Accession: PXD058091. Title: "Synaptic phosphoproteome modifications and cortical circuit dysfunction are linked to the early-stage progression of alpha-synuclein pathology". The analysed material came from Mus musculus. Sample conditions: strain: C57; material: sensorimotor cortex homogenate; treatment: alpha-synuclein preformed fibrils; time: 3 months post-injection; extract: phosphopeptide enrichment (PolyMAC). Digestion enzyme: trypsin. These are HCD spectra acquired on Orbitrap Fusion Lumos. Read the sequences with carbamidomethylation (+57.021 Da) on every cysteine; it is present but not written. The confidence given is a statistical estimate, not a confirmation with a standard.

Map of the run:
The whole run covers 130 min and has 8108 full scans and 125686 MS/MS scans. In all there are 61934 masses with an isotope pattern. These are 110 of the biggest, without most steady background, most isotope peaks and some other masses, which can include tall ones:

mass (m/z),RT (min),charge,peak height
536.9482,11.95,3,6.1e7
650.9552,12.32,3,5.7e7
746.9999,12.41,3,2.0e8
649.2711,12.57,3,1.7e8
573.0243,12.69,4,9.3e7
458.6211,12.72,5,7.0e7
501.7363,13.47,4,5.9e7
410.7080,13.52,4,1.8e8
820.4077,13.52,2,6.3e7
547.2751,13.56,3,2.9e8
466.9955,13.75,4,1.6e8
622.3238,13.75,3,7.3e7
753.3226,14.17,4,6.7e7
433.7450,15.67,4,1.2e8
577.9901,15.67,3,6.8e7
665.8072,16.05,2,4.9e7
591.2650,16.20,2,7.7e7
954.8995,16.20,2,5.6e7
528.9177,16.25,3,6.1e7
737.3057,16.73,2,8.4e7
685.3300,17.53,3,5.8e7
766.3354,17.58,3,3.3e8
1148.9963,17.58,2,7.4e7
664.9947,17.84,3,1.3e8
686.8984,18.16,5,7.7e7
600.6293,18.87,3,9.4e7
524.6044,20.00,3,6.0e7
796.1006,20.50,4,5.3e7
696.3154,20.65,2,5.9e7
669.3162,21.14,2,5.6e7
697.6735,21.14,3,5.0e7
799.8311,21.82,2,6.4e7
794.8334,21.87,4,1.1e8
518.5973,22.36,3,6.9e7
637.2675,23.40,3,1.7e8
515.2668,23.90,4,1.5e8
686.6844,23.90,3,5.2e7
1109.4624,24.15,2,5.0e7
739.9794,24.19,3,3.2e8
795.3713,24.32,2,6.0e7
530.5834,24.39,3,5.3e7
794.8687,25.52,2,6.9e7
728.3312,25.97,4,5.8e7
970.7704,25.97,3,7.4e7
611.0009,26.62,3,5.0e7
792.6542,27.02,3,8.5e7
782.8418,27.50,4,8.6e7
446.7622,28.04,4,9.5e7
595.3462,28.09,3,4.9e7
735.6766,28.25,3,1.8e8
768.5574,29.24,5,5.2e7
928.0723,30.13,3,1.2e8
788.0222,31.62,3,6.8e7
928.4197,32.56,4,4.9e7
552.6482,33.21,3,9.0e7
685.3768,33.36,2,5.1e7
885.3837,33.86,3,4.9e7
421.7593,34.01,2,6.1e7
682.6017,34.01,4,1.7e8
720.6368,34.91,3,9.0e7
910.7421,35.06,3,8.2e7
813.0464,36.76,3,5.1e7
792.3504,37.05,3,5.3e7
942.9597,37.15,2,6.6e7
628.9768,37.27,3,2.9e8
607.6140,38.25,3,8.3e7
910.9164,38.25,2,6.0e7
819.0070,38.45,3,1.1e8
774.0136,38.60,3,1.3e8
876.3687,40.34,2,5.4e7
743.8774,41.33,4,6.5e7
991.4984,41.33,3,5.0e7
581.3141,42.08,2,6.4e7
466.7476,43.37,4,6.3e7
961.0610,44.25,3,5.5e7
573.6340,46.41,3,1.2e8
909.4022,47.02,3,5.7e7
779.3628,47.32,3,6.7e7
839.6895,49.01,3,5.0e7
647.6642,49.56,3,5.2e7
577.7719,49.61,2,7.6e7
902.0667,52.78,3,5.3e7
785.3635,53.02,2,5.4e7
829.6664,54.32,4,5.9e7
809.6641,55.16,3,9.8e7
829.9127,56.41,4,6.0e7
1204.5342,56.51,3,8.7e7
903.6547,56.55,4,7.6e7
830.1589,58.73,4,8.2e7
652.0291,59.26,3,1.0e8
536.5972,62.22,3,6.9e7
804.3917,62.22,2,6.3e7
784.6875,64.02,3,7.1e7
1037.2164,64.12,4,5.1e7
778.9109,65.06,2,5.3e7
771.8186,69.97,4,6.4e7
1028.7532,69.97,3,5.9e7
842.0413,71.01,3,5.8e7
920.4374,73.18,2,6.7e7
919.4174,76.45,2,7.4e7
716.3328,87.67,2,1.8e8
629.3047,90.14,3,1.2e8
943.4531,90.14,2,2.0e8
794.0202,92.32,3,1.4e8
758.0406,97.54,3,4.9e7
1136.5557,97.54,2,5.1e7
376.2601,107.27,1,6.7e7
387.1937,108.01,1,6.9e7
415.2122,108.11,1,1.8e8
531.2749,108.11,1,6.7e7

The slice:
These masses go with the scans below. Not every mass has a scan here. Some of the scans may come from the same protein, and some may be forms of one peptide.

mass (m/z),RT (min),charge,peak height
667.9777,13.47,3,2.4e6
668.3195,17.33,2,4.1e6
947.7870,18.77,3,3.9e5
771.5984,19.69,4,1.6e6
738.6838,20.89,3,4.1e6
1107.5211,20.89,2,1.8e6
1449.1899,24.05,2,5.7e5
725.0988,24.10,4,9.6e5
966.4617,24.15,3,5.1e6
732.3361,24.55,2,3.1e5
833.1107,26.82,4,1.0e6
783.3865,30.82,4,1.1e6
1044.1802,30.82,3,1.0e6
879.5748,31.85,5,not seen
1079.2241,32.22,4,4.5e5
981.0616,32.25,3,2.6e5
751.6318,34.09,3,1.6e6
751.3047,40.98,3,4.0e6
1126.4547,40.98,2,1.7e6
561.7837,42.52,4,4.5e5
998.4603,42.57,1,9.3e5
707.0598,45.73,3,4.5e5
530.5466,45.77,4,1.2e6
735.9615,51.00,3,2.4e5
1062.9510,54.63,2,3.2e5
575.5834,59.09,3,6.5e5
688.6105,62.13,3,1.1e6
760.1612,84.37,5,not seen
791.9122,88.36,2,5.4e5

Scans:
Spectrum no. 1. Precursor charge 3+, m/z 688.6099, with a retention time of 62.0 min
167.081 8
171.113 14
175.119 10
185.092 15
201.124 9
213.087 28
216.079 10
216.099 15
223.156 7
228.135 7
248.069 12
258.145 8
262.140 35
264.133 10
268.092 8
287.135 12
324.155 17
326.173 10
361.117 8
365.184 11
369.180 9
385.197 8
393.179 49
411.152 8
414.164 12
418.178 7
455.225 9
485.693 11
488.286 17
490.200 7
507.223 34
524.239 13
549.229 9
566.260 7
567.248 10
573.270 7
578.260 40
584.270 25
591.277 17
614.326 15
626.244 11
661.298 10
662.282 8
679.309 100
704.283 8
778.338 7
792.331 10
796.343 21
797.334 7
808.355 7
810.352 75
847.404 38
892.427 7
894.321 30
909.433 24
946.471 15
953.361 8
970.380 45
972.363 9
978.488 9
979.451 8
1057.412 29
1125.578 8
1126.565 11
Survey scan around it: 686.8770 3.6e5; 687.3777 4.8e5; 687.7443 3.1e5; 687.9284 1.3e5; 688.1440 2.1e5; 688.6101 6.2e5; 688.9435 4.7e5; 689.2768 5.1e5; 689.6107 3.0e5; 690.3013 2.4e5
Call: GISQS(ph)EPDLSCMTANMDK
P(correct): 95%
Other candidates: none
Peak assignments:
b2+	171.113
int PD-CO	185.092
int IS	201.124
int PD	213.087
int SQ	216.099
int SC	248.069
b3+	258.145
y2+	262.140
int TAN	287.135
int PDL	326.173
int NMD	361.117
b4-NH3+	369.180
y3+	393.179
int MTAN	418.178
b5-H3PO4+	455.225
y8++	485.693
y4-NH3+	490.200
y4+	507.223
y5+	578.260
b6-H3PO4+	584.270
y6-H2O+	661.298
y6-NH3+	662.282
y6+	679.309
y7-H2O+	792.331
b8-H3PO4+	796.343
y7+	810.352
b8+	894.321
b9-H3PO4+	909.433
y8-NH3+	953.361
y8+	970.380
y9+	1057.412

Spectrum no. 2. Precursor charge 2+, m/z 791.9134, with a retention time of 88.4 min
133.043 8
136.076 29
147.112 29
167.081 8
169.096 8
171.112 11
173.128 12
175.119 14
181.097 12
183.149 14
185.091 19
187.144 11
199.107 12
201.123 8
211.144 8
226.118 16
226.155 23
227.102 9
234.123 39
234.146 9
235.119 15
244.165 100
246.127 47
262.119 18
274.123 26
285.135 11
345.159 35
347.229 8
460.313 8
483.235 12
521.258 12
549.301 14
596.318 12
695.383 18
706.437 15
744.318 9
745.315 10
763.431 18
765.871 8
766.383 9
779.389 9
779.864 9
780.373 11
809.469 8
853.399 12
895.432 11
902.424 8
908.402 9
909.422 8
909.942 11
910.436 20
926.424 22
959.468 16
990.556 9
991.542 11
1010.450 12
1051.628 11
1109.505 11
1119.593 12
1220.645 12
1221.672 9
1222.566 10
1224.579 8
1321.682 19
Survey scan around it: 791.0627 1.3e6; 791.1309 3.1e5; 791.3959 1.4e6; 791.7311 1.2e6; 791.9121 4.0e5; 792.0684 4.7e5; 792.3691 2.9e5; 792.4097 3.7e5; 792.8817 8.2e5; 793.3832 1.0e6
Call: NFTTEQVTAMLLSK
P(correct): 99%
Other candidates: none
Peak assignments:
y1+	147.112
a2+	234.123
y2+	234.146
b2+	262.119
b3-H2O+	345.159
y3+	347.229
y4+	460.313
y7+	763.431
y9+	990.556
y10+	1119.593
y11+	1220.645
y12+	1321.682

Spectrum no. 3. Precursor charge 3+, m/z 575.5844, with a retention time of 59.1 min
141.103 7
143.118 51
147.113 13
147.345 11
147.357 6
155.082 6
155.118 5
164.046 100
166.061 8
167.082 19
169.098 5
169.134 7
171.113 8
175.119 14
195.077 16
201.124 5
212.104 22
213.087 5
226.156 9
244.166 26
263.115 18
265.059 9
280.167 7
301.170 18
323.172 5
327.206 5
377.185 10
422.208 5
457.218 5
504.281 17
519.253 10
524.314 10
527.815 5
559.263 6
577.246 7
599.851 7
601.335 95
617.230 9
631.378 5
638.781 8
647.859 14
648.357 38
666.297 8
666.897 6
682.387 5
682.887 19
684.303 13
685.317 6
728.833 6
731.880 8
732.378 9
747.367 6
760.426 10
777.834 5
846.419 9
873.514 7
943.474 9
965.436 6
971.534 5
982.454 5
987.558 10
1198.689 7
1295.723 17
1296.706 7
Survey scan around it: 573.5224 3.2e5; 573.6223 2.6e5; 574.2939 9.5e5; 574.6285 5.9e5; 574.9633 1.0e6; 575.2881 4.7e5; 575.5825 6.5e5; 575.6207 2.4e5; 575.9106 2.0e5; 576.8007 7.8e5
Call: EVS(ph)PMSAPNMPSIER
P(correct): 70%
Other candidates: EVSPMS(ph)APNMPSIER (confidence 20%)
The doubt is over which residue is modified.
Peak assignments (best match):
y1+	175.119
a2+	201.124
y5++	301.170
y4+	504.281
y5+	601.335
b7-H3PO4+	684.303
y6+	732.378
y7+	846.419
y8+	943.474

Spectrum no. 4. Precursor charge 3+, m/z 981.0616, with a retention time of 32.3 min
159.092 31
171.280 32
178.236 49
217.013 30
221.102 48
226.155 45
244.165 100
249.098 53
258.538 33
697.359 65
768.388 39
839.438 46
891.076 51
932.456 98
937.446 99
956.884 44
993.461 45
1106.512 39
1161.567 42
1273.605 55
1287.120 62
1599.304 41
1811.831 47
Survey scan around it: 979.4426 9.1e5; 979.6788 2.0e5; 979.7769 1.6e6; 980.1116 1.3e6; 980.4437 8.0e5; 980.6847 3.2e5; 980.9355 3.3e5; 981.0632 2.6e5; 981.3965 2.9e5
Call: (pyro)-QHTGPEEADRPPSMS(ph)S(ph)HDAAPSGPPSR
P(correct): 10%
Other candidates: (pyro)-QHT(ph)GPEEADRPPSMS(ph)SHDAAPSGPPSR (confidence 10%); (pyro)-QHTGPEEADRPPS(ph)MS(ph)SHDAAPSGPPSR (confidence 10%); (pyro)-QHT(ph)GPEEADRPPSMSS(ph)HDAAPSGPPSR (confidence 10%)
The doubt is over which residue is modified.
Peak assignments (best match):
a2+	221.102
b2+	249.098
y7+	697.359
y8+	768.388
y9+	839.438
y10-NH3+	937.446

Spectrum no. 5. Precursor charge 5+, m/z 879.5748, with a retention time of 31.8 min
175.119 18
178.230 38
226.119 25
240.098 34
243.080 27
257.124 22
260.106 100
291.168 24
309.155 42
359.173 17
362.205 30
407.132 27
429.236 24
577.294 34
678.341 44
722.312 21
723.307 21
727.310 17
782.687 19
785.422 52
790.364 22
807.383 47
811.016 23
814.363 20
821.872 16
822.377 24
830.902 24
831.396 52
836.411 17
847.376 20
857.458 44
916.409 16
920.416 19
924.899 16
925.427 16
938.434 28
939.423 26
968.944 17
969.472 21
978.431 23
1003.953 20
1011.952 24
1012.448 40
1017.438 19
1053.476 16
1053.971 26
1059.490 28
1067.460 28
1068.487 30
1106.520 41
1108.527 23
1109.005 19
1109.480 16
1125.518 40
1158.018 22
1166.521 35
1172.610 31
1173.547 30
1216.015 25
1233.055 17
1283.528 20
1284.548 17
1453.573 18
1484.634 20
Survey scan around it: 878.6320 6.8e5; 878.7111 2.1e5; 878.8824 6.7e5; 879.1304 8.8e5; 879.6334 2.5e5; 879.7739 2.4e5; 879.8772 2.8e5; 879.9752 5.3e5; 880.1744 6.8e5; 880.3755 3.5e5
Call: MQVDQEEPHTEEQQQQPQT(ph)PAENKAESEEMETSQAGSK
P(correct): 85%
Other candidates: none
Peak assignments:
b2-NH3+	243.080
int QAG	257.124
b2+	260.106
y3+	291.168
b3+	359.173
y4+	362.205
int PQT(ph)	407.132
y6+	577.294
y7+	678.341
int PHTEEQ	722.312
b12++	727.310
y8-NH3+	790.364
y8+	807.383
y9-H2O+	920.416
y9+	938.434
y19++	1011.952
y19++ M+1	1012.448
y20-H3PO4++	1053.476
y20-H3PO4++ M+1	1053.971
y10+	1067.460
y12+	1283.528
b12+	1453.573

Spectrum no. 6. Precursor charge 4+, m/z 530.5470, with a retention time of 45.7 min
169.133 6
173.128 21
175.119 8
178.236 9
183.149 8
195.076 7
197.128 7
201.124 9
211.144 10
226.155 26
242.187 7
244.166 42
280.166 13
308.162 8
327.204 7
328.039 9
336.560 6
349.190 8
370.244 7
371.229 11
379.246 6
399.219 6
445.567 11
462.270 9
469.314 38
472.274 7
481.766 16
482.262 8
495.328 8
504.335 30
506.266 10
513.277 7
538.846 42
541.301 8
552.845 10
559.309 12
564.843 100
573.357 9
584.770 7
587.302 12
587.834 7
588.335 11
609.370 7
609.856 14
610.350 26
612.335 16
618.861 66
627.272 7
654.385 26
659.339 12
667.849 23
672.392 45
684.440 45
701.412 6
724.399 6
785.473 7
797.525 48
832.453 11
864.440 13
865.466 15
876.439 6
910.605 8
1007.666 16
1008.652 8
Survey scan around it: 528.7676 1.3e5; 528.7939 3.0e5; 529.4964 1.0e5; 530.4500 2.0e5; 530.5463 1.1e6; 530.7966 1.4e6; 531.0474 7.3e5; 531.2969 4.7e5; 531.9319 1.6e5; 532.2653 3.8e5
Call: IKELTSICS(ph)PIISKPKPK
P(correct): 99%
Other candidates: none
Peak assignments:
int SI-CO	173.128
int PI-CO	183.149
int SI	201.124
int PI	211.144
y2-H2O+	226.155
b2+	242.187
y2+	244.166
int CS(ph)	328.039
y9+++	336.560
b3+	371.229
y11+++	445.567
y4+	469.314
int KELT	472.274
y9-H2O++	495.328
y9++	504.335
y10-H3PO4++	538.846
y10++	587.834
y11-H3PO4++	618.861
b6-H2O+	654.385
y11-NH3++	659.339
y11++	667.849
b6+	672.392
y6+	684.440
y12++	724.399
b7+	785.473
y7+	797.525
y8+	910.605
y9+	1007.666

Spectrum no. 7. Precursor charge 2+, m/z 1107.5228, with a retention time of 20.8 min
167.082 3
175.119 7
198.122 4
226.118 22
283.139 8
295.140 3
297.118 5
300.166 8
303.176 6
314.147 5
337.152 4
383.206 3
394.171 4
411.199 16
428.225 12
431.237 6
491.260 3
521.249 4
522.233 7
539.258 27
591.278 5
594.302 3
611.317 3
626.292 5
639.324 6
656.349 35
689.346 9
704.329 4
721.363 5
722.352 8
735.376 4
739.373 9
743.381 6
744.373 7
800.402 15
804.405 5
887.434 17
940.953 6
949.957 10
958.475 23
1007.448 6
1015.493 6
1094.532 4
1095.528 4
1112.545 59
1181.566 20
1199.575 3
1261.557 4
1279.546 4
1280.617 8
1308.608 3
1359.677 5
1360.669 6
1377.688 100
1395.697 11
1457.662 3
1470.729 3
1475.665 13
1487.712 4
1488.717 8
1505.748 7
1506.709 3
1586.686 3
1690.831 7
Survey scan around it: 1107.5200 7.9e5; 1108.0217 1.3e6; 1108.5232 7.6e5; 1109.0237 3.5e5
Call: LSPQGQQPVS(ph)PQSGSPQQQR
P(correct): 99%
Other candidates: none
Peak assignments:
y1+	175.119
int PQ-CO	198.122
int PQ	226.118
int PQG	283.139
y2+	303.176
int QGQ	314.147
int PQGQ	411.199
y3+	431.237
int PQGQQ	539.258
b6+	611.317
y5-NH3+	639.324
y5+	656.349
y13-H3PO4++	689.346
b7-H2O+	721.363
b7-NH3+	722.352
b7+	739.373
y6+	743.381
y7+	800.402
y8+	887.434
y18-H3PO4++	958.475
y9+	1015.493
y10-H2O+	1094.532
y10-NH3+	1095.528
y10+	1112.545
y11-H3PO4+	1181.566
y11+	1279.546
y13-H3PO4+	1377.688
y13-H2O+	1457.662
y13+	1475.665
y14-H3PO4+	1505.748
y14-NH3+	1586.686
y16-H3PO4+	1690.831

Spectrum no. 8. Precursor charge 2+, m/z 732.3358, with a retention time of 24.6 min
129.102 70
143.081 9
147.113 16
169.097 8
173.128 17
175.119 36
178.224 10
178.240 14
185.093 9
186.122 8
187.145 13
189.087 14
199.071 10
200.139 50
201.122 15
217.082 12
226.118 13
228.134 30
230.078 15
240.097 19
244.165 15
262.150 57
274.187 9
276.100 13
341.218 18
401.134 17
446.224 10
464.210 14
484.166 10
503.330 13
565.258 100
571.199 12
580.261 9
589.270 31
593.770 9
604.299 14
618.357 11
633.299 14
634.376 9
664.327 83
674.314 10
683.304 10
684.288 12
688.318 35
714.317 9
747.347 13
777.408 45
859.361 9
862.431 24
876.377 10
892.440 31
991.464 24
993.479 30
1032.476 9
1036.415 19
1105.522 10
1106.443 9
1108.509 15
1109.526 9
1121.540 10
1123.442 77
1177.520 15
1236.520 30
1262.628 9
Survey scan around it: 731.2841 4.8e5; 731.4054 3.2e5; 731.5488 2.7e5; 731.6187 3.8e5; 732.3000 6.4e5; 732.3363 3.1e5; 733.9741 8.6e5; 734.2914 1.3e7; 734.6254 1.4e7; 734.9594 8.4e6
Call: NLLSCENSDQGAR
P(correct): 99%
Other candidates: none
Peak assignments:
y1+	175.119
a2+	200.139
b2+	228.134
b3+	341.218
y6+	633.299
y7+	747.347
y8-NH3+	859.361
y8+	876.377
y9+	1036.415
y10+	1123.442
y11+	1236.520

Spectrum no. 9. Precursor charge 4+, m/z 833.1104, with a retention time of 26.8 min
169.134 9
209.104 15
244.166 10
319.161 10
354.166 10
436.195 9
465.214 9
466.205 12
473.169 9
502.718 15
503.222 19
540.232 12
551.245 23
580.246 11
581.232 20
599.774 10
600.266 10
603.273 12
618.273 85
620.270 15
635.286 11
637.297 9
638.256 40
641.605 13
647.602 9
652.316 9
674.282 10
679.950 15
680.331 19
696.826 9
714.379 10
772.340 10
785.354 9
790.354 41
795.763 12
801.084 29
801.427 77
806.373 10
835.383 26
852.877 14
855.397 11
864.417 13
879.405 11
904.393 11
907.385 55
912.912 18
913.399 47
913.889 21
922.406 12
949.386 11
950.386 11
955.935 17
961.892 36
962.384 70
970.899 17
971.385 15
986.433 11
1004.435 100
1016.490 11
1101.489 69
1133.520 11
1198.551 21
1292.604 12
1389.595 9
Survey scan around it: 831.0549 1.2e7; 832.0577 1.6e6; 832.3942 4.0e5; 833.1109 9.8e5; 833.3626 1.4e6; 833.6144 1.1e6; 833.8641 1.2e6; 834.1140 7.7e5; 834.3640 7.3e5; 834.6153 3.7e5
Call: HAEQN(deam)GPVDGQGDNPGSQAAEHGADTAVPSDGDK
P(correct): 90%
Other candidates: none
Peak assignments:
b2+	209.104
y3+	319.161
b4+	466.205
b5+	581.232
y6-H2O+	600.266
y6+	618.273
y13++	635.286
y20+++	637.297
b6+	638.256
b9+	949.386
b9+ M+1	950.386
y10-H2O+	986.433
y10+	1004.435

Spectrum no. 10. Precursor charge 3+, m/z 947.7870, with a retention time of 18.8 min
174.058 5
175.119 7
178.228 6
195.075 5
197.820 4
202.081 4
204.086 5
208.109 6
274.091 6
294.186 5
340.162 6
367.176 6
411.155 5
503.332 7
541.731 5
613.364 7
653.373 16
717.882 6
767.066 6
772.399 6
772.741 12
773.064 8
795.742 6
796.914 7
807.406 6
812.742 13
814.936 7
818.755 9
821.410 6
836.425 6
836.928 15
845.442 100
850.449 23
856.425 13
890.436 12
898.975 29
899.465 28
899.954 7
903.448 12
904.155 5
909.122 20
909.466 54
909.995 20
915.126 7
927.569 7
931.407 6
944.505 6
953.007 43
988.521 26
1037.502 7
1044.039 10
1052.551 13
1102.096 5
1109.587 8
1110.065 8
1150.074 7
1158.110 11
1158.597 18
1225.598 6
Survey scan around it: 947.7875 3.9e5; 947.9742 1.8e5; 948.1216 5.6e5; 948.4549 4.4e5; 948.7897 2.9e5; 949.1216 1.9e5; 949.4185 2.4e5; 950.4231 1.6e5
Call: ASGGSS(ph)PNQASKPSASLSSHNRPPVQGR
P(correct): 55%
Other candidates: AS(ph)GGSSPNQASKPSASLSSHNRPPVQGR (confidence 20%); ASGGS(ph)SPNQASKPSASLSSHNRPPVQGR (confidence 15%)
The doubt is over which residue is modified.
Peak assignments (best match):
y1+	175.119
int SGG	202.081
int PNQ	340.162
y6+	653.373
y13++	717.882
y15++	796.914
y16-H2O++	836.425
y16-NH3++	836.928
y16++	845.442
precursor-H3PO4+++	915.126
y18-NH3++	944.505
y18++	953.007
y19++	988.521
y20-NH3++	1044.039
y20++	1052.551
y21++	1109.587
y22++	1158.110

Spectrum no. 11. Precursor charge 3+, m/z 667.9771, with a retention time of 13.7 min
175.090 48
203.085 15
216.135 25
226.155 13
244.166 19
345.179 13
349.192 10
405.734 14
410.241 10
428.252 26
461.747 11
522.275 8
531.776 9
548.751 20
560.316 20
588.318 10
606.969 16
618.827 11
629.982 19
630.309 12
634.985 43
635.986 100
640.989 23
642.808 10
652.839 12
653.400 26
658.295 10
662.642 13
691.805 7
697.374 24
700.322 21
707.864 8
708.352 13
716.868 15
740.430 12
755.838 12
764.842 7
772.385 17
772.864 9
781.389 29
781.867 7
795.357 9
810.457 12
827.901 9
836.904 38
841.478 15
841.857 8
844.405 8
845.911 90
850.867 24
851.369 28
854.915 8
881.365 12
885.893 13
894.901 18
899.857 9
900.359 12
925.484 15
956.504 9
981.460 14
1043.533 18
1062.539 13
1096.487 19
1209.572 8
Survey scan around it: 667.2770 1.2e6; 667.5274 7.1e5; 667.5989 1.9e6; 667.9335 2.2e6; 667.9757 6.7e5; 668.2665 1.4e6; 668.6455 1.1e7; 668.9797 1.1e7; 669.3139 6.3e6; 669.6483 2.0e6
Call: ESTPVGSHITM(ox)VSADDPDK
P(correct): 45%
Other candidates: GGRWGPDSCCTWHLRR via the M+1 peak (confidence 20%)
Different peptides fit this precursor.
Peak assignments (best match):
a7+	630.309
b7+	658.295
b15-H2O++	755.838
b15++	764.842
b8+	795.357

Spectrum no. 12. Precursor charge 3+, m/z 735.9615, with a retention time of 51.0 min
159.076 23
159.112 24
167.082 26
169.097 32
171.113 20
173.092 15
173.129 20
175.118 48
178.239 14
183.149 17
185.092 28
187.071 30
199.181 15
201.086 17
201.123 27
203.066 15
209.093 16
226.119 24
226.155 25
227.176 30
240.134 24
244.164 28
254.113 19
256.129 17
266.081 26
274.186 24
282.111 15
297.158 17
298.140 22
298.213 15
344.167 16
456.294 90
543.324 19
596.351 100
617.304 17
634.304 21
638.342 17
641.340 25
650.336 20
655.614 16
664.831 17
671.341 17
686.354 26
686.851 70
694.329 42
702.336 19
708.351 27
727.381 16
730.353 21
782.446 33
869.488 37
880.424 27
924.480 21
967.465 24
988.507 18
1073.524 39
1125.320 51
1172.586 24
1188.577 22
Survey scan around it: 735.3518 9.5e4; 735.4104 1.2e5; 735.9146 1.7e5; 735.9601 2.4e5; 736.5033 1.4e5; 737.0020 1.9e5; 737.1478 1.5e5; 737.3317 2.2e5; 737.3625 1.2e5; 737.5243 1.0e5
Call: DSS(ph)DEHCVDISSVGT(ph)PLAR via the M+1 peak
P(correct): 80%
Other candidates: DS(ph)SDEHCVDISSVGT(ph)PLAR via the M+1 peak (confidence 10%)
The doubt is over which residue is modified.
Peak assignments (best match):
y1+	175.118
b2+	203.066
y4+	456.294
y6-H3PO4+	596.351
y6+	694.329
y8-H3PO4+	782.446
y9-H3PO4+	869.488
y8+	880.424
y9+	967.465
b9+	1125.320

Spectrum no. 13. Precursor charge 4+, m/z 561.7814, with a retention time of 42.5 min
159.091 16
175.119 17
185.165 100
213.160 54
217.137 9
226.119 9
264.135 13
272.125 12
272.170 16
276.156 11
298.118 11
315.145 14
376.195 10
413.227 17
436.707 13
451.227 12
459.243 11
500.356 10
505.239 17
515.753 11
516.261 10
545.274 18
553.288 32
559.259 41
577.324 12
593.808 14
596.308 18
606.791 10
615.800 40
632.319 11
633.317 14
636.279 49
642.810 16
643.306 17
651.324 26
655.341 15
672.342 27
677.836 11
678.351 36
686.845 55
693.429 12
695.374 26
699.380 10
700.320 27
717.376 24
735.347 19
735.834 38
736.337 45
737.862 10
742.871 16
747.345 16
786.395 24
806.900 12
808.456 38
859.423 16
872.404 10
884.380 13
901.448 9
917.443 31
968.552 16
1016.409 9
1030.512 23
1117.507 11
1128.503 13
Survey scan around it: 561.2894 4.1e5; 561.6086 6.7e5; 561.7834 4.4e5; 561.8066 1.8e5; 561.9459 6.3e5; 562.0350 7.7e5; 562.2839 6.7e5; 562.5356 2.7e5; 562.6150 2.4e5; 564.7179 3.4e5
Call: KSVDKDPMLLSGTHVMEGSGR
P(correct): 90%
Other candidates: none
Peak assignments:
y1+	175.119
y4+	376.195
y8++	436.707
b8++	451.227
y5+	505.239
y11++	559.259
y12-H2O++	606.791
y12++	615.800
y6+	636.279
b6-H2O+	655.341
y13++	672.342
b13-NH3++	678.351
y7+	735.347
y14++	737.862
y15++	786.395
y8+	872.404
b8+	901.448
y11+	1117.507

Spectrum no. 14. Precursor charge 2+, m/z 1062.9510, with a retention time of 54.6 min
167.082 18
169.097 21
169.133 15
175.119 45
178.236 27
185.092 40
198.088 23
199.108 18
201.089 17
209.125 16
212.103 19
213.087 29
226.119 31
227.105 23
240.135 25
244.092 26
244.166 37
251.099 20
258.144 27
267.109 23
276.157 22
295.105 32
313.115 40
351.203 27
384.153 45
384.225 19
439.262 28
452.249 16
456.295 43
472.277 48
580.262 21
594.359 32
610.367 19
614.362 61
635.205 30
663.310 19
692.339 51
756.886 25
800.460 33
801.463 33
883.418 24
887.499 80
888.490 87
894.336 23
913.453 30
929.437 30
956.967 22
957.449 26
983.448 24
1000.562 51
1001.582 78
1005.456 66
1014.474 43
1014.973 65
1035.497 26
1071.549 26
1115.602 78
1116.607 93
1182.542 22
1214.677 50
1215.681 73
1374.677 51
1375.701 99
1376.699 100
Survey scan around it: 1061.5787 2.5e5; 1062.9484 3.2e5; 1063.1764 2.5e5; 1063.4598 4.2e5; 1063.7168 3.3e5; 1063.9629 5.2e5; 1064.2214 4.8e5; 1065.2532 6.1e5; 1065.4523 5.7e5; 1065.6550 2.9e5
Call: DS(ph)SDEHCVDISSVGTPLAR
P(correct): 55%
Other candidates: DSS(ph)DEHCVDISSVGTPLAR (confidence 45%)
The doubt is over which residue is modified.
Peak assignments (best match):
y1+	175.119
int VGT-H2O	240.135
int VGT	258.144
y4-NH3+	439.262
y4+	456.295
y6+	614.362
y8+	800.460
y8+ M+1	801.463
y9+	887.499
y10+	1000.562
y11+	1115.602
y11+ M+1	1116.607
y12+	1214.677
y12+ M+1	1215.681

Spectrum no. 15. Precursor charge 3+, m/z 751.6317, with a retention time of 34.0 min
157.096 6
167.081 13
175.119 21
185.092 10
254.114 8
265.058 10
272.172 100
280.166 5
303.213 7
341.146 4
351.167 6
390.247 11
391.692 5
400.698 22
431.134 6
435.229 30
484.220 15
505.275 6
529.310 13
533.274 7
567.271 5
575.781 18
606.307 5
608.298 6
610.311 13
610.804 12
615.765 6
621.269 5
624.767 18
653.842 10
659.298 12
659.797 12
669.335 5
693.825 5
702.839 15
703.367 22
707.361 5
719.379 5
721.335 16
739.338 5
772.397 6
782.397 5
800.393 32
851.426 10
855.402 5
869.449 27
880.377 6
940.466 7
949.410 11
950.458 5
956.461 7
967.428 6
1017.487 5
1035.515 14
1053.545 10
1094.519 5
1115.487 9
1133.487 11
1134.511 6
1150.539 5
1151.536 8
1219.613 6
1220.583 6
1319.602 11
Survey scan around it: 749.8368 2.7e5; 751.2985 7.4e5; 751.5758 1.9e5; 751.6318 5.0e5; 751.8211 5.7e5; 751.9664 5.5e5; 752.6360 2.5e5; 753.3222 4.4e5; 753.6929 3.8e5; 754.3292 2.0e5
Call: unassigned

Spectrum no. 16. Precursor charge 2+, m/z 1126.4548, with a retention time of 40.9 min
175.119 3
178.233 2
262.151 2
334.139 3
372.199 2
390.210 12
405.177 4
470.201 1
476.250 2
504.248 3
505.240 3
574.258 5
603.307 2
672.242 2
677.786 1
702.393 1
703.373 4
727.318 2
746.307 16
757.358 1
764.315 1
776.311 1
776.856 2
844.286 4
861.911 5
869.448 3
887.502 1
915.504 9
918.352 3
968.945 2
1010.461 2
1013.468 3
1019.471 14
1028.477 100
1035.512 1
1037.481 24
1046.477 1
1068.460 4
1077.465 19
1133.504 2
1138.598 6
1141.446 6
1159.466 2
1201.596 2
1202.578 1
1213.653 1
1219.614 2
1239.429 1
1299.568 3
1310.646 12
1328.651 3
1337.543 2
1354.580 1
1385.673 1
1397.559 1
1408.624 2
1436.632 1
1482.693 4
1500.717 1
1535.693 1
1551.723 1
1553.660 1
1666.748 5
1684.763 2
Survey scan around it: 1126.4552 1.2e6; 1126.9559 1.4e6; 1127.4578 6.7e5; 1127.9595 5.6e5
Call: FGEAVVVGRPGS(ph)GDGDS(ph)DQSR
P(correct): 99%
Other candidates: none
Peak assignments:
y1+	175.119
y2+	262.151
b3+	334.139
y3-H2O+	372.199
y3+	390.210
b4+	405.177
a5+	476.250
b5+	504.248
y4+	505.240
y5-H3PO4+	574.258
b6+	603.307
y5+	672.242
b7+	702.393
y7-H3PO4+	746.307
y15-H3PO4++	776.311
y7+	844.286
b9+	915.504
y9-H3PO4+	918.352
precursor-H3PO4++	1077.465
b12-H3PO4+	1138.598
y12-H3PO4+	1239.429
b14-H3PO4+	1310.646
b14+	1408.624
b16-H3PO4+	1482.693

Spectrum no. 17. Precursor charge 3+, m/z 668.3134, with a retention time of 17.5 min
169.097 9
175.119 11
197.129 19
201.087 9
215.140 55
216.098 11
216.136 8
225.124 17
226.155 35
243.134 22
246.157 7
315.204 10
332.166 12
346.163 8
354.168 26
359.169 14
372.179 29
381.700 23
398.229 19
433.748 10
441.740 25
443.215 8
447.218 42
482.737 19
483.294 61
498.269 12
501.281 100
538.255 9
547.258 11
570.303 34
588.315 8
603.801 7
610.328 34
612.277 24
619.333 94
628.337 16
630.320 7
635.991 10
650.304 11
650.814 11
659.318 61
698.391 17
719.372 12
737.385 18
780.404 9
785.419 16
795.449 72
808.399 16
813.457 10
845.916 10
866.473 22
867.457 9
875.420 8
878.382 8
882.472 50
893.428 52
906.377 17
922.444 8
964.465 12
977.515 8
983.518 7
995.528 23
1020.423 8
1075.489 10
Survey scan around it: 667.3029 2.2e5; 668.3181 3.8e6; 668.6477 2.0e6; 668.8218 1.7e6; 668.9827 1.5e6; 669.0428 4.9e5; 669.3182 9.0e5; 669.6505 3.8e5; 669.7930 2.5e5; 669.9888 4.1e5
Call: N(deam)S(ph)RPSSPVNTPSSQPPAAK
P(correct): 65%
Other candidates: none
Peak assignments:
y9++	441.740
y5+	483.294
b6-H3PO4+	612.277
y7+	698.391
y8+	785.419
b8-H3PO4+	808.399
a8+	878.382
y9+	882.472
b8+	906.377
b9-H3PO4+	922.444
y10+	983.518
b9+	1020.423

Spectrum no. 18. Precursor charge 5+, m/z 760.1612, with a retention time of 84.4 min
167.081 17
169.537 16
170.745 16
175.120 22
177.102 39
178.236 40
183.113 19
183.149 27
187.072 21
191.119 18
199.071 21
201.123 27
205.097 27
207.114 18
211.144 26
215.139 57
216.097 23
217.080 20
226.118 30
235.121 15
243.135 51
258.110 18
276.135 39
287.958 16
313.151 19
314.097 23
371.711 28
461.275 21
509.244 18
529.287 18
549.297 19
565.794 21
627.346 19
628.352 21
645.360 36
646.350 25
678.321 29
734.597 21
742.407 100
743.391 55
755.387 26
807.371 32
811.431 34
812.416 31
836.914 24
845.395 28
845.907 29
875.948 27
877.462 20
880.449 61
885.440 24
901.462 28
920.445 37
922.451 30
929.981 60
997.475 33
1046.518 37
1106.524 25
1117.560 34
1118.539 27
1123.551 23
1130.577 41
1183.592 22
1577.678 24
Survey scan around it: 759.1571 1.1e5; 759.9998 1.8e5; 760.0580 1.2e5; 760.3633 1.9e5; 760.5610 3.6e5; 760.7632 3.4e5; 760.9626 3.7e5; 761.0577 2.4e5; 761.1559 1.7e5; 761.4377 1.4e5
Call: IEDSQPHIPLIDDTDLEEDAALKQNSS(ph)PPSSLNK
P(correct): 85%
Other candidates: none
Peak assignments:
a2+	215.139
b2+	243.135
int SQP	313.151
y7++	371.711
y4+	461.275
b9++	509.244
b10++	565.794
y6-H2O+	627.346
y6+	645.360
y7+	742.407
b7+	807.371
y8-H3PO4+	811.431
b15++	845.395
b8+	920.445
y27+++	997.475
b10+	1130.577

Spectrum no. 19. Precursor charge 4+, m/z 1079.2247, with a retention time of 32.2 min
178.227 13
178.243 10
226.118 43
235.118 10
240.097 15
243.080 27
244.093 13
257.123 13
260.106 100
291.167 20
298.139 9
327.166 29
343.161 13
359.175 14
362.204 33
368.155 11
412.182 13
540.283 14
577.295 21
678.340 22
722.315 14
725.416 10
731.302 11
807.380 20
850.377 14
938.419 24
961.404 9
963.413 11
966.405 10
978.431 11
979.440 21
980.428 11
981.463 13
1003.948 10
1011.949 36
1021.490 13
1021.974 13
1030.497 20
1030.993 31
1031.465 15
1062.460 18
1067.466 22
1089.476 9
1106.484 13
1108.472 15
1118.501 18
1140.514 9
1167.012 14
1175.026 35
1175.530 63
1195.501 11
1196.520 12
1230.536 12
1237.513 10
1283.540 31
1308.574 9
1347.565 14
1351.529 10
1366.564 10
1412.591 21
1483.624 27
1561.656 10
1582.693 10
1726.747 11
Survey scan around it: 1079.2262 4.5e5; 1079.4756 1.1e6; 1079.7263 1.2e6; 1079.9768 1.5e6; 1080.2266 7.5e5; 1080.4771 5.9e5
Compared with scan 5, this peptide measures about 79.97 Da lighter. The peaks in common include scan 5's y4+, y6+, y7+, y8+, y9+, y10+, y12+ and y19++.
Call: MQVDQEEPHTEEQQQQPQTPAENKAESEEMETSQAGSK
P(correct): 99%
Other candidates: none
Peak assignments:
int QP	226.118
int PH	235.118
b2-NH3+	243.080
int DQ	244.093
int QQ	257.123
b2+	260.106
y3+	291.167
int PAE	298.139
int PQT	327.166
int QVD	343.161
b3+	359.175
y4+	362.204
int HTE	368.155
int PAEN	412.182
y6+	577.295
y7+	678.340
b6+	731.302
y8+	807.380
y9+	938.419
y18++	963.413
y19++	1011.949
y20++	1062.460
y10+	1067.466
y22++	1175.026
y22++ M+1	1175.530
b10+	1195.501
y11+	1196.520
b21++	1230.536
y12+	1283.540
y13+	1412.591
y14+	1483.624

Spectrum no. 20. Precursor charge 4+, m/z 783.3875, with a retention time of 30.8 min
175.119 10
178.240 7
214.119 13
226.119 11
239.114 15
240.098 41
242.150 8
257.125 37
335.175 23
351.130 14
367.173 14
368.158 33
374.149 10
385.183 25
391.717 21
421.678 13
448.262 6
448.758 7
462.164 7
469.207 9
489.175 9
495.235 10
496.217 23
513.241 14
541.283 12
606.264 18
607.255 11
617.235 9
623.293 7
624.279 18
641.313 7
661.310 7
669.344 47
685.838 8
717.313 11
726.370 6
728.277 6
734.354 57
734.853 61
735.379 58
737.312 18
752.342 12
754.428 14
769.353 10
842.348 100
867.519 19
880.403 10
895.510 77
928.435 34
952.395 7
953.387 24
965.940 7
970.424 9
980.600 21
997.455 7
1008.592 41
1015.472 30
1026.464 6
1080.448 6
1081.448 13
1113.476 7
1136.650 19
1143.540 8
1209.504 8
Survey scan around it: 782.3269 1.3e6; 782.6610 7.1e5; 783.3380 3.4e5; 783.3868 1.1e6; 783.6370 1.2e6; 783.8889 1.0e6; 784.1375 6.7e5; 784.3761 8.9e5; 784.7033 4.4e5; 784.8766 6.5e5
Call: RQQQQLLIQQQQQQQQQQPQQN(deam)HMS
P(correct): 85%
Other candidates: none
Peak assignments:
b5++	335.175
y3+	374.149
int QQQ	385.183
b6++	391.717
y7++	421.678
b7++	448.262
int PQQN(deam)	469.207
y4+	489.175
int QQQQ	513.241
b4+	541.283
int PQQN(deam)H	606.264
y5+	617.235
b5+	669.344
y7+	842.348
a7+	867.519
b7+	895.510
y8-H2O+	952.395
y8-NH3+	953.387
a8+	980.600
b8+	1008.592
y9-H2O+	1080.448
y9-NH3+	1081.448
b9+	1136.650
y10-NH3+	1209.504

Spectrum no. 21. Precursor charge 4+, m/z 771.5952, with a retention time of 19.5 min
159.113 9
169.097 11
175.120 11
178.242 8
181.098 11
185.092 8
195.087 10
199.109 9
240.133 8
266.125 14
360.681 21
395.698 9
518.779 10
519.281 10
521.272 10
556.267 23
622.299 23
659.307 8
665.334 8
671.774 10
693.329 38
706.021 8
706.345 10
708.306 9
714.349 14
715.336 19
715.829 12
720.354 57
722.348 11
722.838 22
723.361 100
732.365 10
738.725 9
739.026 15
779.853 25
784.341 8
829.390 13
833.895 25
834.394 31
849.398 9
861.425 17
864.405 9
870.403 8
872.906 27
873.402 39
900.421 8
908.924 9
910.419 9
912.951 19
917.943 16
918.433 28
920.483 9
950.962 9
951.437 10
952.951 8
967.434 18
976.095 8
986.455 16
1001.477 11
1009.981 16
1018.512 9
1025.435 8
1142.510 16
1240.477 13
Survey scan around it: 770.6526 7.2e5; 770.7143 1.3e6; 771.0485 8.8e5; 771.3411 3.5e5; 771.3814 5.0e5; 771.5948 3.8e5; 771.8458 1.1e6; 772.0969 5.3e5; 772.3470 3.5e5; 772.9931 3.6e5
Call: SASQERS(ph)LDEGVSVEGEKEHEPHSSHR
P(correct): 45%
Other candidates: S(ph)ASQERSLDEGVSVEGEKEHEPHSSHR (confidence 25%); SAS(ph)QERSLDEGVSVEGEKEHEPHSSHR (confidence 15%)
The doubt is over which residue is modified.
Peak assignments (best match):
y1+	175.120
y6++	360.681
y10++	622.299
b6+	659.307
b14-H3PO4++	714.349
y12++	715.336
y6+	720.354
y13++	779.853
y14++	829.390
y7+	849.398
y15++	872.906
y15++ M+1	873.402
y17++	950.962
y8+	986.455
b11-H3PO4+	1142.510
b11+	1240.477

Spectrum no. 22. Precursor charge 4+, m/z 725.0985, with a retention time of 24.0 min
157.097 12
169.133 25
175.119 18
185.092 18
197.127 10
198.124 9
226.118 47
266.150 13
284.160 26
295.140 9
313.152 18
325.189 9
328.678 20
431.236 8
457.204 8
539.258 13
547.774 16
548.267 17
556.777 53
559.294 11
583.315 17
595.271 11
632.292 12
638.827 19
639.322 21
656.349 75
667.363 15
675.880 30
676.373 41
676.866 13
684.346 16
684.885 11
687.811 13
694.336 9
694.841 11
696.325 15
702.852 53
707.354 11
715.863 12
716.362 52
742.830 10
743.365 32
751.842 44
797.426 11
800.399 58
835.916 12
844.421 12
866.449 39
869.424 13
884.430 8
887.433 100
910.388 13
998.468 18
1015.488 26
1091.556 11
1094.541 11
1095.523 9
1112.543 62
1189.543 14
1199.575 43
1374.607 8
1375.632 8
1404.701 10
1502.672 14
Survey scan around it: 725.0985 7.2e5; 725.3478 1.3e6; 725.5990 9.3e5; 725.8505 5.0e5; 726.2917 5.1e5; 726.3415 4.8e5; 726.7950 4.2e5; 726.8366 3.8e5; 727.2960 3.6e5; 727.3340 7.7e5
Compared with scan 7, the neutral mass is about 683.33 Da heavier. Recurring here: that scan's y1+, y3+, y5+, y7+, y8+, y9+ and y10+.
Call: SPSQQRLS(ph)PQGQQPVSPQSGSPQQQR
P(correct): 95%
Other candidates: none
Peak assignments:
a2+	157.097
int PV-CO	169.133
y1+	175.119
b2+	185.092
int PV	197.127
int PQ-CO	198.124
int PQ	226.118
int PVS-H2O	266.150
int PVS	284.160
int PSQ-H2O	295.140
int PSQ	313.152
int QPV	325.189
y5++	328.678
y3+	431.236
int PQSGS	457.204
int PQGQQ	539.258
y10-H2O++	547.774
y10-NH3++	548.267
y10++	556.777
y4+	559.294
b10++	595.271
b12-H3PO4++	638.827
y5-NH3+	639.322
y5+	656.349
b6+	684.346
b12++	687.811
b13-H3PO4++	702.852
b13-H2O++	742.830
b13++	751.842
b7+	797.426
y7+	800.399
b16-H3PO4++	844.421
b8-H3PO4+	866.449
y8-H2O+	869.424
y8+	887.433
y9-NH3+	998.468
y9+	1015.488
b10-H3PO4+	1091.556
y10-H2O+	1094.541
y10-NH3+	1095.523
y10+	1112.543
b10+	1189.543
y11+	1199.575
b12+	1374.607
b13-H3PO4+	1404.701
b13+	1502.672

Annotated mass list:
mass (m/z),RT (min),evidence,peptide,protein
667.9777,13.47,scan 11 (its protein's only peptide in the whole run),ESTPVGSHITM(ox)VSADDPDK (only a guess),"Dchs2, if the peptide is right (rests on one peptide)"
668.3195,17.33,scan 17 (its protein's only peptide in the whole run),N(deam)S(ph)RPSSPVNTPSSQPPAAK (uncertain),"Enah, if the peptide is right (rests on one peptide)"
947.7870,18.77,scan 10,ASGGSS(ph)PNQASKPSASLSSHNRPPVQGR (site uncertain),Syn3
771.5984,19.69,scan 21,SASQERS(ph)LDEGVSVEGEKEHEPHSSHR (site uncertain),Cacna1e
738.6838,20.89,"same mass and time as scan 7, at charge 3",LSPQGQQPVS(ph)PQSGSPQQQR,Syn3
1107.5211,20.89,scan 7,LSPQGQQPVS(ph)PQSGSPQQQR,Syn3
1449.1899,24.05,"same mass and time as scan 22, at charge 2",SPSQQRLS(ph)PQGQQPVSPQSGSPQQQR,Syn3
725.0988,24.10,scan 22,SPSQQRLS(ph)PQGQQPVSPQSGSPQQQR,Syn3
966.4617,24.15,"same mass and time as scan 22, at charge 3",SPSQQRLS(ph)PQGQQPVSPQSGSPQQQR,Syn3
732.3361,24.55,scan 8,NLLSCENSDQGAR,Gad1
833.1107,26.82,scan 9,HAEQN(deam)GPVDGQGDNPGSQAAEHGADTAVPSDGDK,Hspa4
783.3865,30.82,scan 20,RQQQQLLIQQQQQQQQQQPQQN(deam)HMS,Lin7a
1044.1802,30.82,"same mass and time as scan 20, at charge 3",RQQQQLLIQQQQQQQQQQPQQN(deam)HMS,Lin7a
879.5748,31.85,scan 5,MQVDQEEPHTEEQQQQPQT(ph)PAENKAESEEMETSQAGSK,Hspa4
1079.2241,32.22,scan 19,MQVDQEEPHTEEQQQQPQTPAENKAESEEMETSQAGSK,Hspa4
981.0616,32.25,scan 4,(pyro)-QHTGPEEADRPPSMS(ph)S(ph)HDAAPSGPPSR (only a guess),"Rgs19, if the peptide is right"
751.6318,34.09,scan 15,unassigned,-
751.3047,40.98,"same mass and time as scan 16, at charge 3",FGEAVVVGRPGS(ph)GDGDS(ph)DQSR,Cacna1e
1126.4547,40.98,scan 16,FGEAVVVGRPGS(ph)GDGDS(ph)DQSR,Cacna1e
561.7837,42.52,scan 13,KSVDKDPMLLSGTHVMEGSGR,Atp2b2
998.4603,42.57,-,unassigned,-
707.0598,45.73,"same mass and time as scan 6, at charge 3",IKELTSICS(ph)PIISKPKPK,Hspa4
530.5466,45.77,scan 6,IKELTSICS(ph)PIISKPKPK,Hspa4
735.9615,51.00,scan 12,DSS(ph)DEHCVDISSVGT(ph)PLAR via the M+1 peak (site uncertain),Cacna1e
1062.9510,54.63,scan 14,DS(ph)SDEHCVDISSVGTPLAR (site uncertain),Cacna1e
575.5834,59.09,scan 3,EVS(ph)PMSAPNMPSIER (site uncertain),Cacna1e
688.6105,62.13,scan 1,GISQS(ph)EPDLSCMTANMDK,Cacna1e
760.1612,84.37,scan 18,IEDSQPHIPLIDDTDLEEDAALKQNSS(ph)PPSSLNK,Atp2b2
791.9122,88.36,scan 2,NFTTEQVTAMLLSK,Hspa4

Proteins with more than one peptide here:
- Scans 1, 3, 12, 14, 16 and 21: 5 peptides of Voltage-dependent R-type calcium channel subunit alpha-1E (Cacna1e, Q61290). These scans cover residues 4-24, 427-445, 735-749, 942-968 and 1047-1064 of its 2272 residues.
- Scans 2, 5, 6, 9 and 19: 4 peptides of Heat shock 70 kDa protein 4 (Hspa4, Q61316). These scans cover residues 111-124, 522-559, 773-790 and 800-833 of its 841 residues.
- Scans 7, 10 and 22: 3 peptides of Synapsin-3 (Syn3, Q8JZP2). These scans cover residues 454-479 and 489-516 of its 579 residues.
- Scans 13 and 18: 2 peptides of Plasma membrane calcium-transporting ATPase 2 (Atp2b2, Q9R0K7). These scans cover residues 250-270 and 1130-1163 of its 1198 residues.